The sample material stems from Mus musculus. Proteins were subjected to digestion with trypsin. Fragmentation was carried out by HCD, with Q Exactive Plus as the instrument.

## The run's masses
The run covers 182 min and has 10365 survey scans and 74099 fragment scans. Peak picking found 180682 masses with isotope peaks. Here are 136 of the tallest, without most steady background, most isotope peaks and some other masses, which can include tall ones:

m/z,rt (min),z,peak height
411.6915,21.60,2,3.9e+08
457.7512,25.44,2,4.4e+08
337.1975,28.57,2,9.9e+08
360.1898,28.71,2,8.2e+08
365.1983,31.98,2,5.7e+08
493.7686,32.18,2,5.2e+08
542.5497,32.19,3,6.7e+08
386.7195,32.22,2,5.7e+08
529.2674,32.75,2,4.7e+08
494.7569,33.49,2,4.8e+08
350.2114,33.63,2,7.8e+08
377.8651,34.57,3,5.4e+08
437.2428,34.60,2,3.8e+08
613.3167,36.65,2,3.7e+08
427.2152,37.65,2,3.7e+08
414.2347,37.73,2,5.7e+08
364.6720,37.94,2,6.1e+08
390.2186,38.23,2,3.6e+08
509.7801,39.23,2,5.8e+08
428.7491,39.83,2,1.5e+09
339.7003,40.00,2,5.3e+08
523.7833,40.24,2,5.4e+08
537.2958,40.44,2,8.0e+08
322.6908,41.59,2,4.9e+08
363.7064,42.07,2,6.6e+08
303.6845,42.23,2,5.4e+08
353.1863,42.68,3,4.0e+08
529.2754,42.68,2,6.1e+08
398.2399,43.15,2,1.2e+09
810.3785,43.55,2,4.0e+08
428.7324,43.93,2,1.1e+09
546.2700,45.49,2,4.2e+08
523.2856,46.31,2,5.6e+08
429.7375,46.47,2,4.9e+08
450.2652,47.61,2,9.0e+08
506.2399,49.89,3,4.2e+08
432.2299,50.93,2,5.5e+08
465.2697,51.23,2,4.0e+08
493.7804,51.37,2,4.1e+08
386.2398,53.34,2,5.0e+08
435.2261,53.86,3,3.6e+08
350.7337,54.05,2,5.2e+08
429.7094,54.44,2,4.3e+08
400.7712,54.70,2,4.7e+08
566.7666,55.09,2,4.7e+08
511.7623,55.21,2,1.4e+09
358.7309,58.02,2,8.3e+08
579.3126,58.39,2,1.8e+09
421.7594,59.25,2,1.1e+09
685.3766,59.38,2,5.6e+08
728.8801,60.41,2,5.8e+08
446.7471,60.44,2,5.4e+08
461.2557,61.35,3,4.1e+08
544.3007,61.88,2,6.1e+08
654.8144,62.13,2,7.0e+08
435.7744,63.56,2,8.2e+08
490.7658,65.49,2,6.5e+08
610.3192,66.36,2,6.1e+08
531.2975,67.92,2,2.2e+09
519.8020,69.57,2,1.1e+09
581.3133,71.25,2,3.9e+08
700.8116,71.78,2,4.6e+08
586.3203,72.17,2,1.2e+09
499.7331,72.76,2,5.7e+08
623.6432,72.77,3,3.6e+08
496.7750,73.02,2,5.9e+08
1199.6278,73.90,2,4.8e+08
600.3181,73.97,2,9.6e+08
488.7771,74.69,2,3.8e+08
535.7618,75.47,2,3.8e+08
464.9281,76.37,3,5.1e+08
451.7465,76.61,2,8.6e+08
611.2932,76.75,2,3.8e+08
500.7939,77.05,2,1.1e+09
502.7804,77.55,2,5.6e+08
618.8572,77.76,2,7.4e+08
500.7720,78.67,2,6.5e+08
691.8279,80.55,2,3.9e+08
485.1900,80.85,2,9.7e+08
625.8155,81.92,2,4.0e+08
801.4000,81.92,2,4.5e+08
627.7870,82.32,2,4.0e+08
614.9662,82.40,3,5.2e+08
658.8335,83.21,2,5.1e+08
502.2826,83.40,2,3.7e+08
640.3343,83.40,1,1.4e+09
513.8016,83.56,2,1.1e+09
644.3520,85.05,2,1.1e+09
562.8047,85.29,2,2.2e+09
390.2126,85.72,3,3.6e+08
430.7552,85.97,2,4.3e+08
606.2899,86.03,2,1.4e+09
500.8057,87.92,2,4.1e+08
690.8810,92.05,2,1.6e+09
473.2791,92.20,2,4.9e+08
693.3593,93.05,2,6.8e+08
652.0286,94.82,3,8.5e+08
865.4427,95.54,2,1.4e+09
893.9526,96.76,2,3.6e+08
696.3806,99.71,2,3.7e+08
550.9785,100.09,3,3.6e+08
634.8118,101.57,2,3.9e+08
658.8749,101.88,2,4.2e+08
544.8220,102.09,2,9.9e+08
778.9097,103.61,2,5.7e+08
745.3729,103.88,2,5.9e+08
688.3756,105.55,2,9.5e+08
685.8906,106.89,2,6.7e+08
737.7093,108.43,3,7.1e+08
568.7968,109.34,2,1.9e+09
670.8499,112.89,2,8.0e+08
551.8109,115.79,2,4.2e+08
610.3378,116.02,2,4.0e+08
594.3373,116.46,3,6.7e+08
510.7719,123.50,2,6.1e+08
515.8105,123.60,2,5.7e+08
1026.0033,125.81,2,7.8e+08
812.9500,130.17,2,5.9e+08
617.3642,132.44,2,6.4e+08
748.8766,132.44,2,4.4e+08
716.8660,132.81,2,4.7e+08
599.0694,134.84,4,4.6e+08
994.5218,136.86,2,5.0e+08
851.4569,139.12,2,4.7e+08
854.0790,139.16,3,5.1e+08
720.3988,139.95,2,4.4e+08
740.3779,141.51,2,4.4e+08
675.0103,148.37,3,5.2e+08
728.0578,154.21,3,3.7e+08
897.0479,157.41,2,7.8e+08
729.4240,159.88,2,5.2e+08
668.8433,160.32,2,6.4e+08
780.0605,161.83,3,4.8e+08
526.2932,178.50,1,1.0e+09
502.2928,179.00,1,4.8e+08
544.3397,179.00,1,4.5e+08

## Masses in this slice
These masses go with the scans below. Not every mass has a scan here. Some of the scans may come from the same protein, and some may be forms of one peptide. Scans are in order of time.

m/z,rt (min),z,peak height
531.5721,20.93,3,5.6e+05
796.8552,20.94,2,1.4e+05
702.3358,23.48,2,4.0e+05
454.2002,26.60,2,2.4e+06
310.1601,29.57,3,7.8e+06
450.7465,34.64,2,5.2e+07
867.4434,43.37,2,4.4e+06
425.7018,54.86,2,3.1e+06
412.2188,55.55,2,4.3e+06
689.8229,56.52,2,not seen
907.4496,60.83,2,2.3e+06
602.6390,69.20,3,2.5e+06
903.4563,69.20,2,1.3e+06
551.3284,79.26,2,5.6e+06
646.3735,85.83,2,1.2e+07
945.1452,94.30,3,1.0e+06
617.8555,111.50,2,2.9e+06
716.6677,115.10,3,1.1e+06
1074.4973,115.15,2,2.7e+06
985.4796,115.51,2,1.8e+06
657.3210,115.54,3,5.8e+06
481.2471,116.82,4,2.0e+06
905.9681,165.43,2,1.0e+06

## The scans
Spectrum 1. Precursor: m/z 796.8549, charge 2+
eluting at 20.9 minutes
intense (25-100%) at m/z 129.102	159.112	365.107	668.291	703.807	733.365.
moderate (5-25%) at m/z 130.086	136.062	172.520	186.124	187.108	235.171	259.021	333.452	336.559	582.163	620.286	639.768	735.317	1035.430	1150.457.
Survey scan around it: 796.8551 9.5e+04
Candidates, best first:
* SVAGKDDNADTDQEK [0.99]
Protein: Kinesin-like protein KIF21A (Kif21a, Q9QXL2)
Peak labels: y13^2+ at 703.807, a2 at 159.112, y1-18 at 129.102, y12^2+ at 668.291, b2 at 187.108, y10 at 1150.457, internal GK at 186.124, y9 at 1035.430, y6 at 735.317, y11^2+ at 639.768, y5 at 620.286, y1-17 at 130.086

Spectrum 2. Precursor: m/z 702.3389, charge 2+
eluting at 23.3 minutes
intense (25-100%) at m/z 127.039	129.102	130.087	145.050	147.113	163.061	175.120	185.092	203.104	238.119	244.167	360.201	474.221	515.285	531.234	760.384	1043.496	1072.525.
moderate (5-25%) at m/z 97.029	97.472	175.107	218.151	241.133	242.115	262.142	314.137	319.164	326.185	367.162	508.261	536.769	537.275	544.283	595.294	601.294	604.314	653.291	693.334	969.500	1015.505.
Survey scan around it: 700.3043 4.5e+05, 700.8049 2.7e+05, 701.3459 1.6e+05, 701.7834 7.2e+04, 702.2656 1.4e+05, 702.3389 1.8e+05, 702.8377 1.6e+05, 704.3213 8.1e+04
Candidates, best first:
* TTEGPSATK[Carbamidomethyl]PDDK [0.70]
Protein: Microtubule-associated protein 6 (Map6, Q7TSJ2), if the peptide is right
Peak labels: y1-18 at 129.102, y4 at 474.221, b2-18 at 185.092, y1 at 147.113, y1-17 at 130.087, b2 at 203.104, y10 at 1072.525, y6 at 760.384, prec-18^2+ at 693.334, y9^2+ at 508.261, y2 at 262.142, b3-18 at 314.137, y9 at 1015.505, y10^2+ isotope at 537.275, y10^2+ at 536.769, a2 at 175.107, internal GPS at 242.115, y11^2+ at 601.294

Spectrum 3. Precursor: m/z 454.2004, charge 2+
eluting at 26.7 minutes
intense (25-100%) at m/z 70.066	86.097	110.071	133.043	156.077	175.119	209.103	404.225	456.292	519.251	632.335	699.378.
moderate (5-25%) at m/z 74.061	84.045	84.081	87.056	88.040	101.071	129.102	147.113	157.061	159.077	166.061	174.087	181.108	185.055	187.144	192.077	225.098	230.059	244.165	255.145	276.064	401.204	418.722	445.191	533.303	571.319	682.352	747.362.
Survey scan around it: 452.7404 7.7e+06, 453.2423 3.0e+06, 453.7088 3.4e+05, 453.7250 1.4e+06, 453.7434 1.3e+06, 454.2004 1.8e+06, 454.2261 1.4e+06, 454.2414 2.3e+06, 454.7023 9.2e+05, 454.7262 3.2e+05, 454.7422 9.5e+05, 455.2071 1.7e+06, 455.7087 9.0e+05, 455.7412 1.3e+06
Candidates, best first:
* C[Carbamidomethyl]DLDTQR [0.99]
Protein: Ras-related protein Rab-39B (Rab39b, Q8BHC1)
Peak labels: Imm-L/I at 86.097, y1 at 175.119, y4 at 519.251, y3 at 404.225, y5 at 632.335, a1 at 133.043, b2 at 276.064, Imm-T at 74.061, prec-18^2+ at 445.191, Imm-Q at 101.071, y6 at 747.362, Imm-D at 88.040, Imm-Q-17 at 84.045

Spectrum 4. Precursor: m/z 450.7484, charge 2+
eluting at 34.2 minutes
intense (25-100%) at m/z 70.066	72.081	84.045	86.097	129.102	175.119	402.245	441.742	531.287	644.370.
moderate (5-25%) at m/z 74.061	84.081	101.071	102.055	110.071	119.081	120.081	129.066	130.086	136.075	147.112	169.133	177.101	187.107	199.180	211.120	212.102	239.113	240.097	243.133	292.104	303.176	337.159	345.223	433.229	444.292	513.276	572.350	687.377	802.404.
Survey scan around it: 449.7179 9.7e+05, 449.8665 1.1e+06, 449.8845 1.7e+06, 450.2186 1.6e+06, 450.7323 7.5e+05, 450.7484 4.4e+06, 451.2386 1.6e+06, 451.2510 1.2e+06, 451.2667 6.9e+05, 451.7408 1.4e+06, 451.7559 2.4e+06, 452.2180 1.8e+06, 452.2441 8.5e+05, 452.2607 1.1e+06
Candidates, best first:
* QQLEVQR [0.99]
Protein: Homer protein homolog 3 (Homer3, Q99JP6)
Peak labels: Imm-L/I at 86.097, Imm-V at 72.081, prec-18^2+ at 441.742, y1 at 175.119, y5 at 644.370, y4 at 531.287, y3 at 402.245, Imm-E-18 at 84.045, b2-17 at 240.097, a1 at 101.071, b2-18 at 239.113, y2 at 303.176, Imm-E at 102.055, internal LE at 243.133, y4-18 at 513.276

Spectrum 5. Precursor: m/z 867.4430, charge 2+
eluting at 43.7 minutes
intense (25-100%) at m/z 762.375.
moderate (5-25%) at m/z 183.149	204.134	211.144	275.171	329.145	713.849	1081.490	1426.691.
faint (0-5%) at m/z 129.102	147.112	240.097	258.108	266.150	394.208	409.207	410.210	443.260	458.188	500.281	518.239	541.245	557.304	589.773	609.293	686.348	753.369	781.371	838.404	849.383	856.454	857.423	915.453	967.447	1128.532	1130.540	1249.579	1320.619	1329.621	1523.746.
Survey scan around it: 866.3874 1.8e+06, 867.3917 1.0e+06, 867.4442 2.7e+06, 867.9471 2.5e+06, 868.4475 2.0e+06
Candidates, best first:
* PLPPAQSQTQEGGPAAGK [0.99]
Protein: Microtubule-associated protein 6 (Map6, Q7TSJ2)
Peak labels: y16^2+ at 762.375, y15 at 1426.691, y2 at 204.134, y15^2+ at 713.849, b2 at 211.144, a2 at 183.149, y3 at 275.171, y7 at 557.304, y16 at 1523.746, y5 at 443.260, internal QE-18 at 240.097, y1 at 147.112, y16-18^2+ at 753.369, y1-18 at 129.102, internal PPAQ at 394.208, y12 at 1130.540, internal QE at 258.108, y10 at 915.453, internal PPA at 266.150, y8 at 686.348, y6 at 500.281

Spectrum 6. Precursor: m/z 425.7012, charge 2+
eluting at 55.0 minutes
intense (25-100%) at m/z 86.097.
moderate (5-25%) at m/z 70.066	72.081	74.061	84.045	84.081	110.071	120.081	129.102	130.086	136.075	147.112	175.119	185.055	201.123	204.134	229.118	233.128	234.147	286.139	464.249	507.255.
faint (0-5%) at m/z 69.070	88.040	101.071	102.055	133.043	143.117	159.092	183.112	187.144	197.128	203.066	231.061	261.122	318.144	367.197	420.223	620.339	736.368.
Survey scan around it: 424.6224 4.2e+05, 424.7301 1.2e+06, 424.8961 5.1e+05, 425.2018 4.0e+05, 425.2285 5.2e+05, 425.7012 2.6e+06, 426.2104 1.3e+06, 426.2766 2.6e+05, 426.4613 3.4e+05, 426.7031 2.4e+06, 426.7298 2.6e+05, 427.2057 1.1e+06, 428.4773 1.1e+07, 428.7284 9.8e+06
Candidates, best first:
* DDLSWSK [0.99]
Protein: Gamma-aminobutyric acid type B receptor subunit 1 (Gabbr1, Q9WV18)
Peak labels: Imm-L/I at 86.097, y1-18 at 129.102, y1 at 147.112, internal LS at 201.123, Imm-K-17 at 84.081, y1-17 at 130.086, internal DL at 229.118, y2 at 234.147, y4 at 507.255, Imm-W at 159.092, internal LS-18 at 183.112, a1 at 88.040, y5 at 620.339, a2 at 203.066, b2 at 231.061, y3 at 420.223

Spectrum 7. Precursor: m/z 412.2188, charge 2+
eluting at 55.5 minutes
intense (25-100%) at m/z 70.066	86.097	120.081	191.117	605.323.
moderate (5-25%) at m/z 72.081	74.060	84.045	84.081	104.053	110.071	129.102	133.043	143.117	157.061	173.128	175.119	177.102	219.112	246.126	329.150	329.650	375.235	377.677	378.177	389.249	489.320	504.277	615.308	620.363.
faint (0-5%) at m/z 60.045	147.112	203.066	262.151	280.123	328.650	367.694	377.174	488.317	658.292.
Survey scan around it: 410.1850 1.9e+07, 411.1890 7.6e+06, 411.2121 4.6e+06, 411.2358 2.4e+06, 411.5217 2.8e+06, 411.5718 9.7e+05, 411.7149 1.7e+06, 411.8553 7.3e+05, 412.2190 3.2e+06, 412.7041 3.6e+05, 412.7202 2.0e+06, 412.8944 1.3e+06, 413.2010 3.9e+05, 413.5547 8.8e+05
Candidates, best first:
* AFTDLTR [0.95]
Protein: Ras-related protein Rab-39B (Rab39b, Q8BHC1) (or a close relative)
Peak labels: Imm-F at 120.081, Imm-L/I at 86.097, a2 at 191.117, y5 at 605.323, y1 at 175.119, y3 at 389.249, y4 at 504.277, b2 at 219.112, Imm-T at 74.060, y6-18^2+ at 367.694

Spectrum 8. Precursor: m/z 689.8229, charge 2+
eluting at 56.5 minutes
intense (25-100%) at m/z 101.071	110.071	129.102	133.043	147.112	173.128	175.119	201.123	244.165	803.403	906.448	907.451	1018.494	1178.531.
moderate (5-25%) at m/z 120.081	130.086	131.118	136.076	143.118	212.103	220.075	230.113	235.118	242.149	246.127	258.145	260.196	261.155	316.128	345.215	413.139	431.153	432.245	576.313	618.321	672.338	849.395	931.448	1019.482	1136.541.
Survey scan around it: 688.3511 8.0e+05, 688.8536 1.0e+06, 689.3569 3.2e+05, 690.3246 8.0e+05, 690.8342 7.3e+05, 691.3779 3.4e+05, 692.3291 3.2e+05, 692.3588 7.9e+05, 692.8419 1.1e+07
Candidates, best first:
* SIC[Carbamidomethyl]SQGQWSTPK [0.99]
Protein: Gamma-aminobutyric acid type B receptor subunit 1 (Gabbr1, Q9WV18)
Peak labels: a2 at 173.128, Imm-C(cam) at 133.043, y2 at 244.165, Imm-Q at 101.071, y1-18 at 129.102, y9 at 1018.494, y7 at 803.403, y1 at 147.112, b2 at 201.123, y10 at 1178.531, y1-17 at 130.086, y5 at 618.321, y3 at 345.215, y4 at 432.245

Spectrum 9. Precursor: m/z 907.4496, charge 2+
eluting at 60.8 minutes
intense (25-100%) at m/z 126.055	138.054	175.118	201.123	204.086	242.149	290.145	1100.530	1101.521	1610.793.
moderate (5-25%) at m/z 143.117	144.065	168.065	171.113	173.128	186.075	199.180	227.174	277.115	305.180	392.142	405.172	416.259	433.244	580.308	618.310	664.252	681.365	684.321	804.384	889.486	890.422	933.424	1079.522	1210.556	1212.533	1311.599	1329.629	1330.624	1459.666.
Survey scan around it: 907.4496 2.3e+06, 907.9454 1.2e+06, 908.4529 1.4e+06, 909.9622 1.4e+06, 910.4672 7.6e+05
Candidates, best first:
* AVAIETQPAQ[Deamidated]GESDAVAR [0.98]
Protein: Microtubule-associated protein 6 (Map6, Q7TSJ2)
Peak labels: y1 at 175.118, y11 at 1101.521, b3 at 242.149, y13 at 1330.624, b2 at 171.113, y14 at 1459.666, y8 at 804.384, y9 at 933.424, y4 at 416.259, a2 at 143.117

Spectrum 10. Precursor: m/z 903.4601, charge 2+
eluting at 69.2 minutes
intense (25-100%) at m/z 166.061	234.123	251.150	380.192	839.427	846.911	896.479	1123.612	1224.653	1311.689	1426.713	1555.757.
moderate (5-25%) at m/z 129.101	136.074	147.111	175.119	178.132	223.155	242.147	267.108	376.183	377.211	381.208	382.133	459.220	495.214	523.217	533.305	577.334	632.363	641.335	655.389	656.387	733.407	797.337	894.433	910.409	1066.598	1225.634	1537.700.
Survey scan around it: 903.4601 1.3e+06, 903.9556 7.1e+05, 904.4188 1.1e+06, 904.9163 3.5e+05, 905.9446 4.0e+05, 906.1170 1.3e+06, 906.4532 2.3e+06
Candidates, best first:
* IHEDSTGGIYTVGVTTR [0.90]
Protein: Kinesin-like protein KIF21A (Kif21a, Q9QXL2)
Peak labels: y15 at 1555.757, b2 at 251.150, y16^2+ at 846.911, y14 at 1426.713, y13 at 1311.689, y11 at 1123.612, b3 at 380.192, y8 at 896.479, y12 at 1224.653, y1 at 175.119, y5 at 533.305, y10 at 1066.598, a2 at 223.155, internal HE at 267.108, b8 at 797.337, internal HED at 382.133, b4 at 495.214, y3 at 377.211, prec-18^2+ at 894.433, b9 at 910.409, y7 at 733.407, Imm-Y at 136.074, y6 at 632.363

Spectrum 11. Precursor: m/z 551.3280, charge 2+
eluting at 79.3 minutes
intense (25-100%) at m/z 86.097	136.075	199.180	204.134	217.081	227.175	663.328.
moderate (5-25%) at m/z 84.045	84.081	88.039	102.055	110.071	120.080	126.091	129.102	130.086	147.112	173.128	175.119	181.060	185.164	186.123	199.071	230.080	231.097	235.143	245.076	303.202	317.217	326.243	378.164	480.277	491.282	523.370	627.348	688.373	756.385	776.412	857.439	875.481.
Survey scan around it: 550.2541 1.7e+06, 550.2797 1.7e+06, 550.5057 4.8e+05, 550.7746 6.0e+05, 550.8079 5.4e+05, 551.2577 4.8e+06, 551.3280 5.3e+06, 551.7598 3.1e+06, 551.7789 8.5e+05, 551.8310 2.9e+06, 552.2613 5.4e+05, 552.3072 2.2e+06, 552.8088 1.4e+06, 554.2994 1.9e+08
Candidates, best first:
* LIVIGDSTVGK [0.99]
Protein: Ras-related protein Rab-39B (Rab39b, Q8BHC1) (or a close relative)
Peak labels: Imm-L/I at 86.097, a2 at 199.180, b2 at 227.175, y7 at 663.328, y2 at 204.134, y9 at 875.481, y8 at 776.412, y1-18 at 129.102, Imm-K-17 at 84.081, y1 at 147.112, y5 at 491.282, b3 at 326.243, Imm-D at 88.039, y2-18 at 186.123, y3 at 303.202, y1-17 at 130.086
Likely co-fragmented peptide: DETEFYLGK, charge 2, m/z 551.26; its peaks: b2 at 245.076, y3 at 317.217, y4 at 480.277, y5 at 627.348, y6 at 756.385, y7 at 857.439

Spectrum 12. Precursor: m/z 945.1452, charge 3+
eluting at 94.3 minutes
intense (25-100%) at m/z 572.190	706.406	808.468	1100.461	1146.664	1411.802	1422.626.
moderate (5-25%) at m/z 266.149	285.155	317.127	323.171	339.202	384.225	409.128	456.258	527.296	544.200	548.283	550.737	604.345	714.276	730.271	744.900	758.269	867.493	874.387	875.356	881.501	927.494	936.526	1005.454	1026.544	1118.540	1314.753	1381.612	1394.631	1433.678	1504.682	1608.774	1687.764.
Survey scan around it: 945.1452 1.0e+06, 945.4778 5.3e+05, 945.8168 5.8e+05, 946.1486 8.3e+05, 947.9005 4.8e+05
Candidates, best first:
* YSEATEH[Carbamidomethyl]PGAPPQPPAPLQPALAPPSR [0.25]
Protein: Microtubule-associated protein 6 (Map6, Q7TSJ2), if the peptide is right
Peak labels: y14^2+ at 706.406, y8 at 808.468, b13 at 1422.626, b10 at 1100.461, y11 at 1146.664, y14 at 1411.802, y4 at 456.258, y13 at 1314.753, b7 at 875.356, internal APP at 266.149, internal PGAPPQ at 548.283, internal PPAPLQ at 604.345, internal PPQ at 323.171, internal PLQ at 339.202, y9 at 936.526, y17^2+ at 867.493, a13 at 1394.631, b10^2+ at 550.737, y5 at 527.296, b16 at 1687.764

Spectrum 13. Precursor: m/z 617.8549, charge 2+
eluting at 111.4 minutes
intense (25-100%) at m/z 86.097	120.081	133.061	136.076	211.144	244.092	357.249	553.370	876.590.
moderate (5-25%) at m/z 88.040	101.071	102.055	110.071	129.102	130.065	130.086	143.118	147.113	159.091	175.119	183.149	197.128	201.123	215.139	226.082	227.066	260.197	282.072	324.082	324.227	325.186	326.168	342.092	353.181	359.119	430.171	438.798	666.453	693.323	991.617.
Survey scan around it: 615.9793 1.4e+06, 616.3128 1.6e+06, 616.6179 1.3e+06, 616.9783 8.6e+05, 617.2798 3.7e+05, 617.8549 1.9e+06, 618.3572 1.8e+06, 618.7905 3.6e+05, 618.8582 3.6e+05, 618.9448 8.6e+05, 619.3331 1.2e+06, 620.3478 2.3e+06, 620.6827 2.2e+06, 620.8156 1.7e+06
Candidates, best first:
* N[Deamidated]QDPIIPVPLK [0.65]
* NQ[Deamidated]DPIIPVPLK [0.30]
Protein: Microtubule-associated protein 6 (Map6, Q7TSJ2)
Peak labels for the first candidate: Imm-L/I at 86.097, y3 at 357.249, y5 at 553.370, y8 at 876.590, b2 at 244.092, internal PI at 211.144, y1 at 147.113, y1-18 at 129.102, internal PI-28 at 183.149, b3 at 359.119, b2-17 at 227.066, b3-17 at 342.092, y6 at 666.453, y1-17 at 130.086, a1 at 88.040, y9 at 991.617, internal DPI at 326.168, internal PII at 324.227, Imm-Q at 101.071, b2-18 at 226.082, internal PV at 197.128, y2 at 260.197, y8^2+ at 438.798

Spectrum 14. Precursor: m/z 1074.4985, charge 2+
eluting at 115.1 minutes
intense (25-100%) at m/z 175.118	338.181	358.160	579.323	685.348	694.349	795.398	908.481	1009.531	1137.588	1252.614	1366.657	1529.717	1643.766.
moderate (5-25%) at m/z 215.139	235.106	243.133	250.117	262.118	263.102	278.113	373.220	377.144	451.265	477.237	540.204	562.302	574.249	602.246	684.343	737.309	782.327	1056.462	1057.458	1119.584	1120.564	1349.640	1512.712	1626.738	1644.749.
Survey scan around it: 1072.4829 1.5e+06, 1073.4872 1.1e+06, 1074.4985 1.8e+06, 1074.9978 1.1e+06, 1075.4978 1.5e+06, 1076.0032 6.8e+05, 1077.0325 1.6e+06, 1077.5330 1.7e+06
Candidates, best first:
* LEDFNYNN[Deamidated]QTITDQIYR [0.99]
Protein: Gamma-aminobutyric acid type B receptor subunit 1 (Gabbr1, Q9WV18)
Peak labels: y11 at 1366.657, y6 at 795.398, y4 at 579.323, y8 at 1009.531, y12 at 1529.717, y10 at 1252.614, b3 at 358.160, y9 at 1137.588, y7 at 908.481, y13 at 1643.766, y1 at 175.118, y2 at 338.181, y5 at 694.349, y9-17 at 1120.564, b2 at 243.133, a2 at 215.139, y3 at 451.265, y11-17 at 1349.640, internal DFN at 377.144, internal DF-28 at 235.106, b5-17 at 602.246, internal FN at 262.118, b6 at 782.327, y9-18 at 1119.584, internal DF at 263.102, internal NY-28 at 250.117, internal NY at 278.113, y13-17 at 1626.738, y4-17 at 562.302, internal DFNY at 540.204

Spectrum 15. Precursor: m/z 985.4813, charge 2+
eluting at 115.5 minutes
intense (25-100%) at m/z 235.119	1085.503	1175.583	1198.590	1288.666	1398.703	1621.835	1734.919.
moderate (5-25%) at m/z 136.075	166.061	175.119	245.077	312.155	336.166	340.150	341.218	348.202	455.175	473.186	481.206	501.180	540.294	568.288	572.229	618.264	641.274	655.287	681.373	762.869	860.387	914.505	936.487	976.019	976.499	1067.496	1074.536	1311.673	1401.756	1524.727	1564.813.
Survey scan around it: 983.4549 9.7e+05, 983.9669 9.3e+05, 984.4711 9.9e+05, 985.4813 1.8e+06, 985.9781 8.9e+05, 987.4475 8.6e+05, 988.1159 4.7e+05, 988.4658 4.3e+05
Candidates, best first:
* EDIDVSILPQLEHC[Carbamidomethyl]SSK [0.99]
Protein: Gamma-aminobutyric acid type B receptor subunit 1 (Gabbr1, Q9WV18)
Peak labels: y9 at 1085.503, y10 at 1198.590, y12 at 1398.703, b4 at 473.186, y5 at 618.264, b4-18 at 455.175, b2 at 245.077, y11 at 1311.673, b6-18 at 641.274, y7 at 860.387, b3-18 at 340.150, y9-18 at 1067.496, y4 at 481.206

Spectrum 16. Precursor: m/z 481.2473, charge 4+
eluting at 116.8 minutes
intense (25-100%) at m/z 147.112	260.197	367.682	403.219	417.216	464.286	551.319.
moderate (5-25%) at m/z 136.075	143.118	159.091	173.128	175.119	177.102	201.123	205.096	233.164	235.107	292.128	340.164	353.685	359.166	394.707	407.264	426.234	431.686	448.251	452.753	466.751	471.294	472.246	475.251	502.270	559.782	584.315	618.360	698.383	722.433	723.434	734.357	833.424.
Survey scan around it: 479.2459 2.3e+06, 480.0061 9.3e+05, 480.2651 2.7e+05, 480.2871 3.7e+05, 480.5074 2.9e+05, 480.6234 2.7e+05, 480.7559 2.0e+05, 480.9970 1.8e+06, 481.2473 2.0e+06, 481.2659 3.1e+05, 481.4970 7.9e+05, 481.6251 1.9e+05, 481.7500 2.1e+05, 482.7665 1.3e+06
Candidates, best first: unassigned

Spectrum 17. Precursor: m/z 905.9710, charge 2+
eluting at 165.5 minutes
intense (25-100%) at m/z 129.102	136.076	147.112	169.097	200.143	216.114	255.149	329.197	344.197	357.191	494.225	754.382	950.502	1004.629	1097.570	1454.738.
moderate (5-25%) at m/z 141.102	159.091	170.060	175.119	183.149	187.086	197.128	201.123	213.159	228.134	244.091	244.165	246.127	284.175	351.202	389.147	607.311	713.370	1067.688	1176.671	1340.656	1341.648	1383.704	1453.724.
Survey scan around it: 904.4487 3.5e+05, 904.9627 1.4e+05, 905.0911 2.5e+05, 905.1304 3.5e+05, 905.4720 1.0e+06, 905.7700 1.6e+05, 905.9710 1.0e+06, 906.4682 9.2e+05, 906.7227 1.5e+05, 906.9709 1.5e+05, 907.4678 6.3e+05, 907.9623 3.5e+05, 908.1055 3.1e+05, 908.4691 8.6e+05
Candidates, best first:
* IWQGYNFLC[Carbamidomethyl]DLLLR [0.60]
* DLKLDNVMLDAEGHIK [0.15]
Protein: WD repeat and FYVE domain-containing protein 3 (Wdfy3, Q6VNB8), if the peptide is right
Peak labels for the first candidate: Imm-Y at 136.076, y11 at 1383.704, y1 at 175.119, Imm-W at 159.091

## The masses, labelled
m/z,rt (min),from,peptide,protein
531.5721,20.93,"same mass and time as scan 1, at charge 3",SVAGKDDNADTDQEK,Kif21a
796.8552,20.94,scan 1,SVAGKDDNADTDQEK,Kif21a
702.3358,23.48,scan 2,TTEGPSATK[Carbamidomethyl]PDDK (uncertain),"Map6, if the peptide is right"
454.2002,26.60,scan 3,C[Carbamidomethyl]DLDTQR,Rab39b
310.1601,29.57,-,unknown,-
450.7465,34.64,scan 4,QQLEVQR,Homer3
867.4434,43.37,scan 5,PLPPAQSQTQEGGPAAGK,Map6
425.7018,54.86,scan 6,DDLSWSK,Gabbr1
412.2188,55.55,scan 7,AFTDLTR,Rab39b (or a close relative)
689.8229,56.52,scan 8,SIC[Carbamidomethyl]SQGQWSTPK,Gabbr1
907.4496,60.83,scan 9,AVAIETQPAQ[Deamidated]GESDAVAR,Map6
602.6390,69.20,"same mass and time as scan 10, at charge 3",IHEDSTGGIYTVGVTTR,Kif21a
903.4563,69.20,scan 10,IHEDSTGGIYTVGVTTR,Kif21a
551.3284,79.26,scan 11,LIVIGDSTVGK,Rab39b (or a close relative)
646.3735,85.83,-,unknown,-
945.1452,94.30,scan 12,YSEATEH[Carbamidomethyl]PGAPPQPPAPLQPALAPPSR (only a guess),"Map6, if the peptide is right"
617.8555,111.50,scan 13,N[Deamidated]QDPIIPVPLK (site uncertain),Map6
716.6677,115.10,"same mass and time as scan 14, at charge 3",LEDFNYNN[Deamidated]QTITDQIYR,Gabbr1
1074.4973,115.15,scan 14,LEDFNYNN[Deamidated]QTITDQIYR,Gabbr1
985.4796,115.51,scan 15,EDIDVSILPQLEHC[Carbamidomethyl]SSK,Gabbr1
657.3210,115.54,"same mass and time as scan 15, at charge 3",EDIDVSILPQLEHC[Carbamidomethyl]SSK,Gabbr1
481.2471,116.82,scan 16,unknown,-
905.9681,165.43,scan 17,IWQGYNFLC[Carbamidomethyl]DLLLR (uncertain),"Wdfy3, if the peptide is right"

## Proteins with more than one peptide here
- Scans 1 and 10: 2 peptides of Kinesin-like protein KIF21A (Kif21a, Q9QXL2). These scans cover residues 177-193 and 571-585 of its 1672 residues.
- Scans 3, 7 and 11: 3 peptides of Ras-related protein Rab-39B (Rab39b, Q8BHC1). These scans cover residues 11-21, 125-131 and 163-169 of its 213 residues. 2 of the peptides could also come from a close relative.
- Scans 5, 9 and 13: 3 peptides of Microtubule-associated protein 6 (Map6, Q7TSJ2). These scans cover residues 60-77, 255-272 and 841-851 of its 906 residues. Scans 2 and 12 may belong here too.
- Scans 6, 8, 14 and 15: 4 peptides of Gamma-aminobutyric acid type B receptor subunit 1 (Gabbr1, Q9WV18). These scans cover residues 142-153, 494-510, 557-563 and 747-763 of its 960 residues.